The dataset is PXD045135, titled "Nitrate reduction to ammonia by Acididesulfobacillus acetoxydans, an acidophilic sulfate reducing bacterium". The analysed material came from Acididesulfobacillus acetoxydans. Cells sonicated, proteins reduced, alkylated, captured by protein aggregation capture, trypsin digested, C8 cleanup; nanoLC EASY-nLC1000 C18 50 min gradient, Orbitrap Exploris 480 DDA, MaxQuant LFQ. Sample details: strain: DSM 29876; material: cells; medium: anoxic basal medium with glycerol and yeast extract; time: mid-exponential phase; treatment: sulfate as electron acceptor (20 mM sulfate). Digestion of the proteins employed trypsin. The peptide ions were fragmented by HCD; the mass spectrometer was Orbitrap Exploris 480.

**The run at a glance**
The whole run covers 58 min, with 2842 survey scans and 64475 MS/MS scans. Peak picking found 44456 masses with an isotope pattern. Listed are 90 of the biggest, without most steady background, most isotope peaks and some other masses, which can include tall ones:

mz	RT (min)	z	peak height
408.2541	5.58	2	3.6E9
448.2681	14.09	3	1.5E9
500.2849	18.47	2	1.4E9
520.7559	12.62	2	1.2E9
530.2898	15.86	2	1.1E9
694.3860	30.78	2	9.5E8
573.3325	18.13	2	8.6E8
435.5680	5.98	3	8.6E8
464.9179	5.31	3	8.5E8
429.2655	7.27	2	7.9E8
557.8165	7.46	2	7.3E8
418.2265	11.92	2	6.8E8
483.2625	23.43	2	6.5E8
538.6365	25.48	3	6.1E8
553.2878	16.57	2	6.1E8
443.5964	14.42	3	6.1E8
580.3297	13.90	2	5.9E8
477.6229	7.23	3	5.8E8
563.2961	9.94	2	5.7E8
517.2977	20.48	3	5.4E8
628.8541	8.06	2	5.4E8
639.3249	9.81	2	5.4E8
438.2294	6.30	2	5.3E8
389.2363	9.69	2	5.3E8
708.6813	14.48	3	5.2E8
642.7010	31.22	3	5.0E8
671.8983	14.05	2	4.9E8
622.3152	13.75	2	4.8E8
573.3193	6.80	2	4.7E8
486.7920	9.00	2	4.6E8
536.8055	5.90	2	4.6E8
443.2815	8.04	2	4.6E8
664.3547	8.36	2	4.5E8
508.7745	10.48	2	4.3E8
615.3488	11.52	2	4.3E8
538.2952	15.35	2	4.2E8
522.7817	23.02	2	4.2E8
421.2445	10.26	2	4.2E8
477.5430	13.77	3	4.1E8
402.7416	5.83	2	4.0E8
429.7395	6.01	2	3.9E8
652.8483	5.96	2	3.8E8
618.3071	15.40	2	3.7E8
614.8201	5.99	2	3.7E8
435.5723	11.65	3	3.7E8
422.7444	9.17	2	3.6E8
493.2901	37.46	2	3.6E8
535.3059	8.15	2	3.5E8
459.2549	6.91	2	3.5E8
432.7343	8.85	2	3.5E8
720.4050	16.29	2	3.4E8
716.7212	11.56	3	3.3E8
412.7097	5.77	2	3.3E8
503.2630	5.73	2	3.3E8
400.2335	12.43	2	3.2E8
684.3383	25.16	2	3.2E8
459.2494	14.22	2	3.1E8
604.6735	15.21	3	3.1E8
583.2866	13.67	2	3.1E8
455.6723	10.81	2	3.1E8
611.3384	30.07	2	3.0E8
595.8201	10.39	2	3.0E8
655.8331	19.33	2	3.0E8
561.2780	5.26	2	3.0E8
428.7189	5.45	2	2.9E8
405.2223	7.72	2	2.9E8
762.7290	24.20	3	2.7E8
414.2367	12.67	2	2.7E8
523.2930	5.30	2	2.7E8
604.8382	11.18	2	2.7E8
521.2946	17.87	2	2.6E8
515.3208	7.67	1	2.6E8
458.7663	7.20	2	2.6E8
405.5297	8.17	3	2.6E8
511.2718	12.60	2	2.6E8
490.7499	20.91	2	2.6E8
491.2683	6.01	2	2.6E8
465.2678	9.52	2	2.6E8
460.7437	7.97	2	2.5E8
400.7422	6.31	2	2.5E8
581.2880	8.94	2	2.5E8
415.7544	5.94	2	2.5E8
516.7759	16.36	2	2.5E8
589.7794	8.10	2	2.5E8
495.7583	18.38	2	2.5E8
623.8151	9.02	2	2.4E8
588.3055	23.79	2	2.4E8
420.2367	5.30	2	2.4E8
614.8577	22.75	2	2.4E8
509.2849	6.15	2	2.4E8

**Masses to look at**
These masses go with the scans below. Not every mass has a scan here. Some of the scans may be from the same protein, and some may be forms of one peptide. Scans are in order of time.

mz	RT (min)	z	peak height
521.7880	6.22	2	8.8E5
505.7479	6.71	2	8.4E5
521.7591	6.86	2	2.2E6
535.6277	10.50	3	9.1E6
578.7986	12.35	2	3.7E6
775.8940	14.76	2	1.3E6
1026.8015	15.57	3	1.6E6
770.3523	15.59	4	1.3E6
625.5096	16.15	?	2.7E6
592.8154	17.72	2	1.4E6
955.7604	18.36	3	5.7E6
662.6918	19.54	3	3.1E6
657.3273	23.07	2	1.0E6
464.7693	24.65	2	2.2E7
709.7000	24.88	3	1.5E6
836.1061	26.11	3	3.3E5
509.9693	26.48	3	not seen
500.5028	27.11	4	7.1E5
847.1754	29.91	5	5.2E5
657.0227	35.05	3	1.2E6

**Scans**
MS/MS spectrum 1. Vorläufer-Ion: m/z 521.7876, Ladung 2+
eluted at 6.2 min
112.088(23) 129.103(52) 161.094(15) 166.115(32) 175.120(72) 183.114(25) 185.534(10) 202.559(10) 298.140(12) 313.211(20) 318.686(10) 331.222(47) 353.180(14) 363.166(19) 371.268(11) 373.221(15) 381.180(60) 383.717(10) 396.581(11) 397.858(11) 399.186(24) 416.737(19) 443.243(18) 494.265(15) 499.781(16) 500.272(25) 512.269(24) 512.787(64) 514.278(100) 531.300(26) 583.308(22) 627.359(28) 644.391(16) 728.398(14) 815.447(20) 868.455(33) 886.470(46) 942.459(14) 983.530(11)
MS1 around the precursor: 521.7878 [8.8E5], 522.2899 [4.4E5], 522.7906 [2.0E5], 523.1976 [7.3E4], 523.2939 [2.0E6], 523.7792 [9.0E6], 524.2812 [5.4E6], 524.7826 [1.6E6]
Best match: [Glu->pyro-Glu]-EVSTIAERR
Est. probability: 0.75
Source protein: 4Fe-4S ferredoxin-type, iron-sulphur binding domain protein (DEACI_4125, A0A8S0WIF5), if the peptide is right
Peak labels: 175.120 is y1, 331.222 is y2, 531.300 is y4, 644.391 is y5, 373.221 is y6^2, 416.737 is y7^2, 298.140 is b3, 399.186 is b4, 512.269 is b5, 583.308 is b6, 868.455 is b8, 313.211 is y2-H2O, 443.243 is y3-NH3, 514.278 is y4-NH3, 627.359 is y5-NH3, 728.398 is y6-NH3, 815.447 is y7-NH3, 381.180 is b4-H2O, 494.265 is b5-H2O, 183.114 is a2, 512.787 is parent-H2O^2, 112.088 is R-NH3 immonium

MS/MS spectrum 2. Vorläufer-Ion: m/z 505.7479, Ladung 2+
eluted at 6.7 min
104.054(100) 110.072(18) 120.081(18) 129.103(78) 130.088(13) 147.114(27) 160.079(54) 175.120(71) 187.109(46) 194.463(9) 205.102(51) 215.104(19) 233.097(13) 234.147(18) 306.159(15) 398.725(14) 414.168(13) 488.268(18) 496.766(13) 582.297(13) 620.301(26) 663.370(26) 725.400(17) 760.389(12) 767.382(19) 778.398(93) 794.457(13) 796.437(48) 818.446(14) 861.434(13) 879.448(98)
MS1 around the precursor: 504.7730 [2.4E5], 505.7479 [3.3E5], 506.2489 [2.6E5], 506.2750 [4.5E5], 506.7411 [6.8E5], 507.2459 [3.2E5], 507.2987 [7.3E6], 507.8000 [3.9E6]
Best match: MTDTNTLSK
Est. probability: 0.99
Source protein: 4Fe-4S ferredoxin-type, iron-sulphur binding domain protein (DEACI_4125, A0A8S0WIF5)
Peak labels: 147.114 is y1, 234.147 is y2, 663.370 is y6, 778.398 is y7, 879.448 is y8, 233.097 is b2, 129.103 is y1-H2O, 130.088 is y1-NH3, 760.389 is y7-H2O, 861.434 is y8-H2O, 205.102 is a2, 104.054 is M immonium

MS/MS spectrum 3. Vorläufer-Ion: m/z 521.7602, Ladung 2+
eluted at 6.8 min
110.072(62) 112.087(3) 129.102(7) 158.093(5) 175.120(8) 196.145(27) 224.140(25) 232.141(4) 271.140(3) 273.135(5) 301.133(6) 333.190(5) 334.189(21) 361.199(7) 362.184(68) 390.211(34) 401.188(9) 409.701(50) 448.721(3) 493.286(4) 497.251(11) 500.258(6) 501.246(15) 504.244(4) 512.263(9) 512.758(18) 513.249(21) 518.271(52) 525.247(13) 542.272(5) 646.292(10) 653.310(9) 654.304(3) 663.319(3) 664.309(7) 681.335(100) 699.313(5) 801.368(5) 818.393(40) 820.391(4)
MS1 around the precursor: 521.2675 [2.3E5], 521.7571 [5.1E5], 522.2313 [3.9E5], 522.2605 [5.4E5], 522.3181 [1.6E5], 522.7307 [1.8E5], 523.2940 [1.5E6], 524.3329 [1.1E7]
Best match: NRDRDPGGR
Est. probability: 0.35
Source protein: Uncharacterized protein (DEACI_0376, A0A8S0X0C4), if the peptide is right
Peak labels: 175.120 is y1, 232.141 is y2, 501.246 is y5, 542.272 is b4, 158.093 is y1-NH3, 525.247 is b4-NH3, 512.758 is parent-H2O^2, 513.249 is parent-NH3^2, 112.087 is R-NH3 immonium

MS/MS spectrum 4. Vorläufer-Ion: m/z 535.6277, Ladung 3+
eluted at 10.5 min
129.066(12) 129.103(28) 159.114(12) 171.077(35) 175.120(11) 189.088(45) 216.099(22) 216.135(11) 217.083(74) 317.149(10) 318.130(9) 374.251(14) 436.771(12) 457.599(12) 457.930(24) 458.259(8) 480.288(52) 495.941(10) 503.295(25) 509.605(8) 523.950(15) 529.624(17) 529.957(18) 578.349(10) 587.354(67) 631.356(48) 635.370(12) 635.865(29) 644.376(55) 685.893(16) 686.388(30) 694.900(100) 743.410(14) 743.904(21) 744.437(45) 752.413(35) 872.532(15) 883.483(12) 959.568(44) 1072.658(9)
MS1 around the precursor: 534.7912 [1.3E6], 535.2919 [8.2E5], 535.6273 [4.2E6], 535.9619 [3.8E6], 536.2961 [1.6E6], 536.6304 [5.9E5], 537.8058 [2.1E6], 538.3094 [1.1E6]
Best match: TDTNTLSKIQEKAR
Est. probability: 0.99
Source protein: 4Fe-4S ferredoxin-type, iron-sulphur binding domain protein (DEACI_4125, A0A8S0WIF5)
Peak labels: 175.120 is y1, 374.251 is y3, 503.295 is y4, 631.356 is y5, 744.437 is y6, 872.532 is y7, 436.771 is y7^2, 959.568 is y8, 480.288 is y8^2, 1072.658 is y9, 587.354 is y10^2, 644.376 is y11^2, 694.900 is y12^2, 752.413 is y13^2, 217.083 is b2, 318.130 is b3, 578.349 is y10-H2O^2, 635.370 is y11-H2O^2, 635.865 is y11-NH3^2, 685.893 is y12-H2O^2, 686.388 is y12-NH3^2, 743.410 is y13-H2O^2, 743.904 is y13-NH3^2, 189.088 is a2, 529.624 is parent-H2O^3, 529.957 is parent-NH3^3, 216.099 is int(TN), 216.135 is int(SK), 317.149 is int(TNT)

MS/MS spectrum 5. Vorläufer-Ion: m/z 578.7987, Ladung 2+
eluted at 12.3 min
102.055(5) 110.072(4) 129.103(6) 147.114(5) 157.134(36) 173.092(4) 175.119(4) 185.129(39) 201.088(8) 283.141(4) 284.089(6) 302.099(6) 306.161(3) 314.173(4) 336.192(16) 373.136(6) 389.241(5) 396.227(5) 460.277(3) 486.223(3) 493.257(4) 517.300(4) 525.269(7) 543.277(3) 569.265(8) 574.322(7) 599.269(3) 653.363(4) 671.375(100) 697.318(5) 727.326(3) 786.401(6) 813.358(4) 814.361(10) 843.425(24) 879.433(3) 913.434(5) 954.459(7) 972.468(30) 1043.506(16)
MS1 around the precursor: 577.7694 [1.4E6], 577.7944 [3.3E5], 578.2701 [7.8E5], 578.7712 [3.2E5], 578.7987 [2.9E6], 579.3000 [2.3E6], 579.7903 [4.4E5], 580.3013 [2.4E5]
Best match: LAEGDPGGALEK
Est. probability: 0.99
Source protein: Imidazoleglycerol-phosphate dehydratase (hisB, A0A8S0W4G6)
Peak labels: 147.114 is y1, 389.241 is y3, 460.277 is y4, 517.300 is y5, 574.322 is y6, 671.375 is y7, 336.192 is y7^2, 786.401 is y8, 843.425 is y9, 972.468 is y10, 1043.506 is y11, 185.129 is b2, 314.173 is b3, 486.223 is b5, 697.318 is b8, 129.103 is y1-H2O, 653.363 is y7-H2O, 954.459 is y10-H2O, 157.134 is a2, 173.092 is int(AE-CO), 201.088 is int(AE), 283.141 is int(PGGA), 284.089 is int(EGD-H2O), 302.099 is int(EGD), 373.136 is int(AEGD), 396.227 is int(PGGAL), 525.269 is int(PGGALE), 102.055 is E immonium

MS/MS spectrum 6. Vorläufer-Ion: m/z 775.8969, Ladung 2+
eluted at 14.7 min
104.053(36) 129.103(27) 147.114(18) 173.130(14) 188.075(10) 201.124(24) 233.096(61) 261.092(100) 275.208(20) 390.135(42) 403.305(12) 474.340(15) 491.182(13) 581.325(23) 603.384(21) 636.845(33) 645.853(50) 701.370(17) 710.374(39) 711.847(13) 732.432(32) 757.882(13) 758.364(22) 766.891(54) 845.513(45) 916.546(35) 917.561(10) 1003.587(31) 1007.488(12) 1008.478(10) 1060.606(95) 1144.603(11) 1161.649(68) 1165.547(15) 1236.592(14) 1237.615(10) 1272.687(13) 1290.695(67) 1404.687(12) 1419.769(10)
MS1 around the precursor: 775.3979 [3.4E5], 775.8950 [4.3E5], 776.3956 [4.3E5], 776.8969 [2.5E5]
Best match: [Acetyl]-MTDTNTLSKIQEK
Est. probability: 0.90
Source protein: 4Fe-4S ferredoxin-type, iron-sulphur binding domain protein (DEACI_4125, A0A8S0WIF5)
Peak labels: 147.114 is y1, 732.432 is y6, 845.513 is y7, 1060.606 is y9, 1161.649 is y10, 581.325 is y10^2, 390.135 is b3, 491.182 is b4, 1404.687 is b12, 129.103 is y1-H2O, 766.891 is parent-H2O^2, 104.053 is M immonium

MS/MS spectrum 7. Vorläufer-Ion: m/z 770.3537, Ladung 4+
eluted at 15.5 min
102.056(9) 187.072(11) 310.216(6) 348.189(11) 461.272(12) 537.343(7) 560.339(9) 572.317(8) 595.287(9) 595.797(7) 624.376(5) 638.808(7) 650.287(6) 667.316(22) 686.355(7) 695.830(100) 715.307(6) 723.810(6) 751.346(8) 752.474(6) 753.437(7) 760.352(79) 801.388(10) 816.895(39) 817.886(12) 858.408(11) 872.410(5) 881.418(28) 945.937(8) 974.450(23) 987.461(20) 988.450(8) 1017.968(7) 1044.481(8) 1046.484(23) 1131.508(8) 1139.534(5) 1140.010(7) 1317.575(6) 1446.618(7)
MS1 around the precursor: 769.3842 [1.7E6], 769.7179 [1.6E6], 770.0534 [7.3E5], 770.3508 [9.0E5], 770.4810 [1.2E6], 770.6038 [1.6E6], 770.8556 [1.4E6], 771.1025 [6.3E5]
Best match: SRLSQNDGEGSGEELEGGSGEEFGAGPGRGR
Est. probability: 0.99
Source protein: Imidazoleglycerol-phosphate dehydratase (hisB, A0A8S0W4G6)
Peak labels: 595.287 is y12^2, 638.808 is y13^2, 667.316 is y14^2, 695.830 is y15^2, 760.352 is y16^2, 816.895 is y17^2, 881.418 is y18^2, 945.937 is y19^2, 974.450 is y20^2, 1017.968 is y21^2, 1046.484 is y22^2, 572.317 is b5, 686.355 is b6, 801.388 is b7, 858.408 is b8, 987.461 is b9, 1044.481 is b10, 1131.508 is b11, 1317.575 is b13, 1446.618 is b14, 723.810 is b14^2, 751.346 is y16-H2O^2, 872.410 is y18-H2O^2, 650.287 is b13-H2O^2, 715.307 is b14-NH3^2, 187.072 is int(GE), 102.056 is E immonium

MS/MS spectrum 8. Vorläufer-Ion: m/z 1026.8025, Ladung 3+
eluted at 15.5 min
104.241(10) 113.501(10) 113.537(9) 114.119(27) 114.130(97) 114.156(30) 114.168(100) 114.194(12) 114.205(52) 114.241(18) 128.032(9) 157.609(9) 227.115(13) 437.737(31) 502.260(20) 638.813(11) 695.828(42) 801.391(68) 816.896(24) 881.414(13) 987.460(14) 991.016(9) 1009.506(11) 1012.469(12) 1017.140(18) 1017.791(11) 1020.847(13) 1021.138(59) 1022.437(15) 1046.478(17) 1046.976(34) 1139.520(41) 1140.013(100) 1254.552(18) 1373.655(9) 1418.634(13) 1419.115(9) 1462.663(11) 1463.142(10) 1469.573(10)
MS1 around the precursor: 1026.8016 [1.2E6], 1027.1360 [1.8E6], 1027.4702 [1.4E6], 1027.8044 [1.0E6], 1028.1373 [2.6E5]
Same neutral mass as scan 7, in a different charge state and at about the same time. Recurring here: scan 7's b7, b9, y13^2, y15^2, y17^2, y18^2 and y22^2.
Best match: SRLSQNDGEGSGEELEGGSGEEFGAGPGRGR
Est. probability: 0.90
Source protein: Imidazoleglycerol-phosphate dehydratase (hisB, A0A8S0W4G6)
Peak labels: 437.737 is y9^2, 502.260 is y10^2, 638.813 is y13^2, 695.828 is y15^2, 816.896 is y17^2, 881.414 is y18^2, 1046.478 is y22^2, 1139.520 is y24^2, 801.391 is b7, 987.460 is b9, 1373.655 is y15-NH3, 227.115 is b2-NH3, 1021.138 is parent-NH3^3, 1046.976 is y22^2+i, 1140.013 is y24^2+i

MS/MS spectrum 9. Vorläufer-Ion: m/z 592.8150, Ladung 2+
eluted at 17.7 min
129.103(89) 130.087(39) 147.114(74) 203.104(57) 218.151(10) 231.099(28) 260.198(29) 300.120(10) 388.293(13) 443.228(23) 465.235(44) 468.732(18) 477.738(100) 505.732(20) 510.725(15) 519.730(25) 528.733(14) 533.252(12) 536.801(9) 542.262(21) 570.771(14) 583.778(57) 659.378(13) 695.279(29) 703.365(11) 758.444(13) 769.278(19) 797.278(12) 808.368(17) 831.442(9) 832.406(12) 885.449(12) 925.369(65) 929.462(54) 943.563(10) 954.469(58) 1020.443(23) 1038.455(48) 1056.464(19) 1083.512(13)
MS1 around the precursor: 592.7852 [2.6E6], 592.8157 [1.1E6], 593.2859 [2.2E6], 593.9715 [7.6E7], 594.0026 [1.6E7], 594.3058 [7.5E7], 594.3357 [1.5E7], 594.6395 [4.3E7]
Best match: AALPEEIQDAK
Est. probability: 0.99
Source protein: Archaeal/vacuolar-type H+-ATPase subunit H (DEACI_0853, A0A8S0W506)
Peak labels: 147.114 is y1, 218.151 is y2, 703.365 is y6, 832.406 is y7, 929.462 is y8, 465.235 is y8^2, 129.103 is y1-H2O, 130.087 is y1-NH3, 443.228 is y4-H2O

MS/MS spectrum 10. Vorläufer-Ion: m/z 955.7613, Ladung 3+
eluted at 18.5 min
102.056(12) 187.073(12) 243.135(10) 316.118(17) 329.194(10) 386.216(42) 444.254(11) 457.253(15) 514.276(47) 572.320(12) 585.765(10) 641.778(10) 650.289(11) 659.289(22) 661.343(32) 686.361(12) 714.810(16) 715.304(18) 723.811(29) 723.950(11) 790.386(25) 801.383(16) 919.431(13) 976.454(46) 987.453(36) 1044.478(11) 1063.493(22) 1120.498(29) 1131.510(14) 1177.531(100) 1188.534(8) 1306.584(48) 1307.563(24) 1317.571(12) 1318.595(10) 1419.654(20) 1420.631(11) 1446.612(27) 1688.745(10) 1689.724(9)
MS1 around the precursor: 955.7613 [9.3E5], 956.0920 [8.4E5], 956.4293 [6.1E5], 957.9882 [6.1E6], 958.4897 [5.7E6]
Against scan 7, this peptide measures about 213.12 Da lighter. The peaks in common include that scan's b6, b7, b9, b10, b11, b13, b14 and b14^2.
Best match: SRLSQNDGEGSGEELEGGSGEEFGAGPGR
Est. probability: 0.99
Source protein: Imidazoleglycerol-phosphate dehydratase (hisB, A0A8S0W4G6)
Peak labels: 329.194 is y3, 386.216 is y4, 457.253 is y5, 514.276 is y6, 661.343 is y7, 790.386 is y8, 919.431 is y9, 976.454 is y10, 1063.493 is y11, 1120.498 is y12, 1177.531 is y13, 1306.584 is y14, 1419.654 is y15, 444.254 is b4, 572.320 is b5, 686.361 is b6, 801.383 is b7, 987.453 is b9, 1044.478 is b10, 1131.510 is b11, 1188.534 is b12, 1317.571 is b13, 659.289 is b13^2, 1446.612 is b14, 723.811 is b14^2, 1688.745 is b16, 585.765 is b12-H2O^2, 650.289 is b13-H2O^2, 714.810 is b14-H2O^2, 715.304 is b14-NH3^2, 187.073 is int(GE), 243.135 is int(EL), 316.118 is int(GEE), 102.056 is E immonium

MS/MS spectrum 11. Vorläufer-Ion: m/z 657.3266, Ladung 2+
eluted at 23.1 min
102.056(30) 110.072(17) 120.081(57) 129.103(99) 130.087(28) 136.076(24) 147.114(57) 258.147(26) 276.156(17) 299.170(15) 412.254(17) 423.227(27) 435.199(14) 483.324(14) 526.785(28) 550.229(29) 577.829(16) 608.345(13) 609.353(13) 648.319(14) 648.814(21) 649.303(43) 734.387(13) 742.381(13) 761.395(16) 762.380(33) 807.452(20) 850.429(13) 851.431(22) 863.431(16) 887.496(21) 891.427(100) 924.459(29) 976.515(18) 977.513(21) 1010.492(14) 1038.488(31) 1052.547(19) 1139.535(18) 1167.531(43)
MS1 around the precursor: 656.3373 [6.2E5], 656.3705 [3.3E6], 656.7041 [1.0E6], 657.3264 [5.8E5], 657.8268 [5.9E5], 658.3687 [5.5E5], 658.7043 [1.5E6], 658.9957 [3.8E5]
Best match: RYDDVLEFEK
Est. probability: 0.99
Source protein: 4Fe-4S ferredoxin-type, iron-sulphur binding domain protein (DEACI_4125, A0A8S0WIF5)
Peak labels: 147.114 is y1, 276.156 is y2, 423.227 is y3, 435.199 is b3, 550.229 is b4, 649.303 is b5, 762.380 is b6, 891.427 is b7, 1038.488 is b8, 1167.531 is b9, 129.103 is y1-H2O, 130.087 is y1-NH3, 258.147 is y2-H2O, 1139.535 is y9-H2O, 734.387 is a6, 863.431 is a7, 1010.492 is a8, 648.319 is parent-H2O^2, 648.814 is parent-NH3^2, 102.056 is E immonium, 120.081 is F immonium, 136.076 is Y immonium

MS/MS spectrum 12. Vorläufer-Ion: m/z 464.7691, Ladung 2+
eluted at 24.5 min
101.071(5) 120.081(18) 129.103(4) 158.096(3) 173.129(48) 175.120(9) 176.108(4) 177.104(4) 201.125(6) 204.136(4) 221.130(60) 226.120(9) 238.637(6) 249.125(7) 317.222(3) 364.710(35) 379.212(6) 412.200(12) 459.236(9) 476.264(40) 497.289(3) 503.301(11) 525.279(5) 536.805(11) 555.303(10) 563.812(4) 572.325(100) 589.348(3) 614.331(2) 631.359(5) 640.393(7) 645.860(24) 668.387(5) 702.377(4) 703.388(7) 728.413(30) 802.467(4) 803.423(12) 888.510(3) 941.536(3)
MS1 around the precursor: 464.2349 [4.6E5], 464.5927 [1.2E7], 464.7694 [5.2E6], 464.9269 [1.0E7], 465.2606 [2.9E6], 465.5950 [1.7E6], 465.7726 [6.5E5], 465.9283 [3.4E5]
Best match: SLPQWIGK
Est. probability: 0.99
Source protein: 4Fe-4S ferredoxin-type, iron-sulphur binding domain protein (DEACI_4125, A0A8S0WIF5)
Peak labels: 204.136 is y2, 317.222 is y3, 503.301 is y4, 631.359 is y5, 728.413 is y6, 364.710 is y6^2, 201.125 is b2, 129.103 is y1-H2O, 614.331 is y5-NH3, 173.129 is a2, 412.200 is int(PQW), 101.071 is Q immonium
Probably mixed in: TFANRVNIPGFR [z=3] - 175.120 is y1, 249.125 is b2, 379.212 is y3, 476.264 is y4, 589.348 is y5, 703.388 is y6, 802.467 is y7, 803.423 is b7

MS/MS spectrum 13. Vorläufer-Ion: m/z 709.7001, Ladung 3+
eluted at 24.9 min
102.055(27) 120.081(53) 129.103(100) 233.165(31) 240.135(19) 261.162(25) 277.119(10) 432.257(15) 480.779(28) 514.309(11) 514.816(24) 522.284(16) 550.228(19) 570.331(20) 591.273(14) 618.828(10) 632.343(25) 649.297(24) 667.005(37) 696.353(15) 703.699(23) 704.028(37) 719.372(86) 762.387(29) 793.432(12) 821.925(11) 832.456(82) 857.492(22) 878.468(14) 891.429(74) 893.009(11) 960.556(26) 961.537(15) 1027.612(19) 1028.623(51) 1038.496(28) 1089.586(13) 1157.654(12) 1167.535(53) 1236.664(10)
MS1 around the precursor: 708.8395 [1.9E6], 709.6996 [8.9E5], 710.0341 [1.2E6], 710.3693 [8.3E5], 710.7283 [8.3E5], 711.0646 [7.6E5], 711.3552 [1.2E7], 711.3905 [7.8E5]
Relative to scan 11, the neutral mass is about 813.44 Da heavier. The peaks in common include scan 11's b4, b5, b6, b7, b8 and b9. Moved by the same mass: scan 11's y1 to 960.556 (y8 here), y2 to 1089.586 (y9 here), y3 to 1236.664 (y10 here).
Best match: RYDDVLEFEKLSAEERK
Est. probability: 0.99
Source protein: 4Fe-4S ferredoxin-type, iron-sulphur binding domain protein (DEACI_4125, A0A8S0WIF5)
Peak labels: 432.257 is y3, 632.343 is y5, 719.372 is y6, 832.456 is y7, 960.556 is y8, 480.779 is y8^2, 1089.586 is y9, 1236.664 is y10, 618.828 is y10^2, 550.228 is b4, 649.297 is b5, 762.387 is b6, 891.429 is b7, 1038.496 is b8, 1167.535 is b9, 129.103 is y1-H2O, 696.353 is b11-NH3^2, 703.699 is parent-H2O^3, 704.028 is parent-NH3^3, 277.119 is int(EF), 102.055 is E immonium, 120.081 is F immonium

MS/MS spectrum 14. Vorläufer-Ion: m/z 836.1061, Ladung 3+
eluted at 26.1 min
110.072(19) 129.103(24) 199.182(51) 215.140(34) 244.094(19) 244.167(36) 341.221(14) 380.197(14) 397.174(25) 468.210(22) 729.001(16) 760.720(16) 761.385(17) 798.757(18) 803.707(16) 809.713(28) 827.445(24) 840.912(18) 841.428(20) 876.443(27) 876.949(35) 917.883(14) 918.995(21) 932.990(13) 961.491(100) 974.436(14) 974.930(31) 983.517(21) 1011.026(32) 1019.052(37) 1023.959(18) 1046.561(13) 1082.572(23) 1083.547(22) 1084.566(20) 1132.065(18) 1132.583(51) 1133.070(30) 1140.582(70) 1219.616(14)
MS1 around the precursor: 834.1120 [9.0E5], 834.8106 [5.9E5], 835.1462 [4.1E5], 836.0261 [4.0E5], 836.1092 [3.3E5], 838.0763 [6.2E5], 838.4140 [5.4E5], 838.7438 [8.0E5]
Best match: IINEAETEAQKIVERGKSYAEK
Est. probability: 0.60
Source protein: Archaeal/vacuolar-type H+-ATPase subunit H (DEACI_0853, A0A8S0W506), if the peptide is right
Peak labels: 918.995 is y16^2, 983.517 is y17^2, 1019.052 is y18^2, 1083.547 is y19^2, 1140.582 is y20^2, 760.720 is y20^3, 341.221 is b3, 129.103 is y1-H2O, 1132.065 is y20-NH3^2, 199.182 is a2

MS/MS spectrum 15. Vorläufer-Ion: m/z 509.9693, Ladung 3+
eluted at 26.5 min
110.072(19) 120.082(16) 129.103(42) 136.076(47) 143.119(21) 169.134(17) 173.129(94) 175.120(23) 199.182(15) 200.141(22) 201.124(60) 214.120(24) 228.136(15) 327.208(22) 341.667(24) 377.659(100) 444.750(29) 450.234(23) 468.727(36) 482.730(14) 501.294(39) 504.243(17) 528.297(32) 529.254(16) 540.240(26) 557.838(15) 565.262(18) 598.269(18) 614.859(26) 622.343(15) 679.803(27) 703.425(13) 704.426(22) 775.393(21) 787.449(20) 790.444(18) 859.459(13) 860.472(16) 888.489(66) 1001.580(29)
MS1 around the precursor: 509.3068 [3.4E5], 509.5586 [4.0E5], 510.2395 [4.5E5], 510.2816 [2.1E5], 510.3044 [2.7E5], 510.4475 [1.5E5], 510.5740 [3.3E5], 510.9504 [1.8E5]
Best match: SLVNLITENQIKR
Est. probability: 0.99
Source protein: 4Fe-4S ferredoxin-type, iron-sulphur binding domain protein (DEACI_4125, A0A8S0WIF5)
Peak labels: 175.120 is y1, 787.449 is y6, 888.489 is y7, 444.750 is y7^2, 1001.580 is y8, 501.294 is y8^2, 557.838 is y9^2, 614.859 is y10^2, 201.124 is b2, 200.141 is y3-NH3^2, 173.129 is a2, 327.208 is int(LVN)

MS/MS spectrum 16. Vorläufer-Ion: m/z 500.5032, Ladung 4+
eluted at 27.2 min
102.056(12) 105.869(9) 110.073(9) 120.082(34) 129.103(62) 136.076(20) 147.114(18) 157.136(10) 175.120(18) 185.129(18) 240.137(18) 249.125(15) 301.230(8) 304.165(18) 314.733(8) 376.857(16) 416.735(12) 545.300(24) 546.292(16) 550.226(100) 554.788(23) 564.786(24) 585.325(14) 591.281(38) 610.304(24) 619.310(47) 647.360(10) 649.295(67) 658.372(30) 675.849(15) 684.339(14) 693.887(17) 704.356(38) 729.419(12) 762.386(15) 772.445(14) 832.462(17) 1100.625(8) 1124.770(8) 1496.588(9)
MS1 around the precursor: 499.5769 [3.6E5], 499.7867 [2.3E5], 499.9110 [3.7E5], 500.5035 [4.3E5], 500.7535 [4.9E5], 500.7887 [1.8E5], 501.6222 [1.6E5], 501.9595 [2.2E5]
Relative to scan 13, this peptide measures about 128.09 Da lighter. Shared peaks include that scan's b4, b5 and b6. Shifted by that mass, divided by the ion's charge: that scan's y3 to 304.165 (y2 here), y6 to 591.281 (y5 here), y7 to 704.356 (y6 here), y8 to 832.462 (y7 here), y8^2 to 416.735 (y7^2 here).
Best match: RYDDVLEFEKLSAEER
Est. probability: 0.99
Source protein: 4Fe-4S ferredoxin-type, iron-sulphur binding domain protein (DEACI_4125, A0A8S0WIF5)
Peak labels: 175.120 is y1, 304.165 is y2, 591.281 is y5, 704.356 is y6, 832.462 is y7, 416.735 is y7^2, 554.788 is y9^2, 619.310 is y10^2, 675.849 is y11^2, 550.226 is b4, 649.295 is b5, 762.386 is b6, 610.304 is y10-H2O^2, 102.056 is E immonium, 120.082 is F immonium, 136.076 is Y immonium

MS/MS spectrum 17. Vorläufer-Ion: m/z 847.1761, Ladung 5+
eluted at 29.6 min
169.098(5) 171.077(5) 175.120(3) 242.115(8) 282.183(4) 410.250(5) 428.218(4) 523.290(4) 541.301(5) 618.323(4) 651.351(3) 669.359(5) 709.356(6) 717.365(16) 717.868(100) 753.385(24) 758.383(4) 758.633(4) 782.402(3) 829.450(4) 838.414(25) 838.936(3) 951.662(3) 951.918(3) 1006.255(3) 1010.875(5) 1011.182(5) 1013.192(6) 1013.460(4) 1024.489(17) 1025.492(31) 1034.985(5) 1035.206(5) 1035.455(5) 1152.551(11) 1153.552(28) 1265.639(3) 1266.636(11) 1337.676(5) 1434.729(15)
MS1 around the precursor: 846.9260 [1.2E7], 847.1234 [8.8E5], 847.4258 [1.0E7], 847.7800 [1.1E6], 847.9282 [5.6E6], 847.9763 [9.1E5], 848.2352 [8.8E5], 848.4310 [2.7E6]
Best match: not identified
Seems to contain ions of: STAPALQWGYNSLER [z=2] - 175.120 is y1, 541.301 is b6, 618.323 is y5, 669.359 is b7, 1024.489 is y8, 1152.551 is y9

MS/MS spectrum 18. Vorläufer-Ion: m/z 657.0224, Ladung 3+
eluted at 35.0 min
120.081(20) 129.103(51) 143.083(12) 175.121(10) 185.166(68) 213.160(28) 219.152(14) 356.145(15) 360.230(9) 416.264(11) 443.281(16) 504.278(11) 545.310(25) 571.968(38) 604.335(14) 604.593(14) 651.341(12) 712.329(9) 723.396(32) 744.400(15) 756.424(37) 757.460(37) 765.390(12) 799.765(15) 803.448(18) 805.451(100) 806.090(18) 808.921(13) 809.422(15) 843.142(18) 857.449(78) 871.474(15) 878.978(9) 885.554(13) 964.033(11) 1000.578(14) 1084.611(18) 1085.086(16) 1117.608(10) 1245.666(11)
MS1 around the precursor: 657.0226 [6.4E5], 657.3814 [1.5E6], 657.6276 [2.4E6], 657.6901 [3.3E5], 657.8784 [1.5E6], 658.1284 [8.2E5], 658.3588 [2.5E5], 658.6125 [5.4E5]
Best match: AALPEEIQDAKWILSER
Est. probability: 0.99
Source protein: Archaeal/vacuolar-type H+-ATPase subunit H (DEACI_0853, A0A8S0W506)
Peak labels: 175.121 is y1, 504.278 is y4, 803.448 is y6, 1117.608 is y9, 1245.666 is y10, 744.400 is y12^2, 808.921 is y13^2, 857.449 is y14^2, 571.968 is y14^3, 143.083 is b2, 651.341 is parent-NH3^3, 356.145 is int(PEE), 809.422 is y13^2+i
Probably mixed in: VIFVNKLDRENANLDKVLEQLR [z=4] - 213.160 is b2, 360.230 is b3, 416.264 is y3, 545.310 is y4, 757.460 is y6, 885.554 is y7, 1000.578 is y8

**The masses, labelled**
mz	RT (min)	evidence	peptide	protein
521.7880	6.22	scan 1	[Glu->pyro-Glu]-EVSTIAERR (uncertain)	4Fe-4S ferredoxin-type, iron-sulphur binding domain protein (A0A8S0WIF5), if the peptide is right
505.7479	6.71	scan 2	MTDTNTLSK	4Fe-4S ferredoxin-type, iron-sulphur binding domain protein (A0A8S0WIF5)
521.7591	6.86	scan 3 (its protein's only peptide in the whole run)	NRDRDPGGR (only a guess)	Uncharacterized protein (A0A8S0X0C4), if the peptide is right (rests on one peptide)
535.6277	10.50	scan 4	TDTNTLSKIQEKAR	4Fe-4S ferredoxin-type, iron-sulphur binding domain protein (A0A8S0WIF5)
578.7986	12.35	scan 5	LAEGDPGGALEK	hisB
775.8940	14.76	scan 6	[Acetyl]-MTDTNTLSKIQEK	4Fe-4S ferredoxin-type, iron-sulphur binding domain protein (A0A8S0WIF5)
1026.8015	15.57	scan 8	SRLSQNDGEGSGEELEGGSGEEFGAGPGRGR	hisB
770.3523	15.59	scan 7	SRLSQNDGEGSGEELEGGSGEEFGAGPGRGR	hisB
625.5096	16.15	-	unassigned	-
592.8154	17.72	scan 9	AALPEEIQDAK	Archaeal/vacuolar-type H+-ATPase subunit H (A0A8S0W506)
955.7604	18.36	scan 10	SRLSQNDGEGSGEELEGGSGEEFGAGPGR	hisB
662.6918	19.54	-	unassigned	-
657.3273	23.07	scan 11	RYDDVLEFEK	4Fe-4S ferredoxin-type, iron-sulphur binding domain protein (A0A8S0WIF5)
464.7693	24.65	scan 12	SLPQWIGK	4Fe-4S ferredoxin-type, iron-sulphur binding domain protein (A0A8S0WIF5)
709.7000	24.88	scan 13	RYDDVLEFEKLSAEERK	4Fe-4S ferredoxin-type, iron-sulphur binding domain protein (A0A8S0WIF5)
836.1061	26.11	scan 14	IINEAETEAQKIVERGKSYAEK (uncertain)	Archaeal/vacuolar-type H+-ATPase subunit H (A0A8S0W506), if the peptide is right
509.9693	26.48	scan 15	SLVNLITENQIKR	4Fe-4S ferredoxin-type, iron-sulphur binding domain protein (A0A8S0WIF5)
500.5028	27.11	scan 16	RYDDVLEFEKLSAEER	4Fe-4S ferredoxin-type, iron-sulphur binding domain protein (A0A8S0WIF5)
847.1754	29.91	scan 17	unassigned	-
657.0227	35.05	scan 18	AALPEEIQDAKWILSER	Archaeal/vacuolar-type H+-ATPase subunit H (A0A8S0W506)

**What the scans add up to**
- Scans 2, 4, 6, 11, 12, 13, 15 and 16: 8 peptides of 4Fe-4S ferredoxin-type, iron-sulphur binding domain protein (DEACI_4125, A0A8S0WIF5). These scans cover residues 1-15, 84-96, 143-159 and 192-199 of its 285 residues. Scan 1 may belong here too.
- Scans 5, 7, 8 and 10: 3 peptides of Imidazoleglycerol-phosphate dehydratase (hisB, A0A8S0W4G6). These scans cover residues 29-40 and 76-106 of its 318 residues.
- Scans 9 and 18: 2 peptides of Archaeal/vacuolar-type H+-ATPase subunit H (DEACI_0853, A0A8S0W506). These scans cover residues 46-62 of its 179 residues. Scan 14 may belong here too.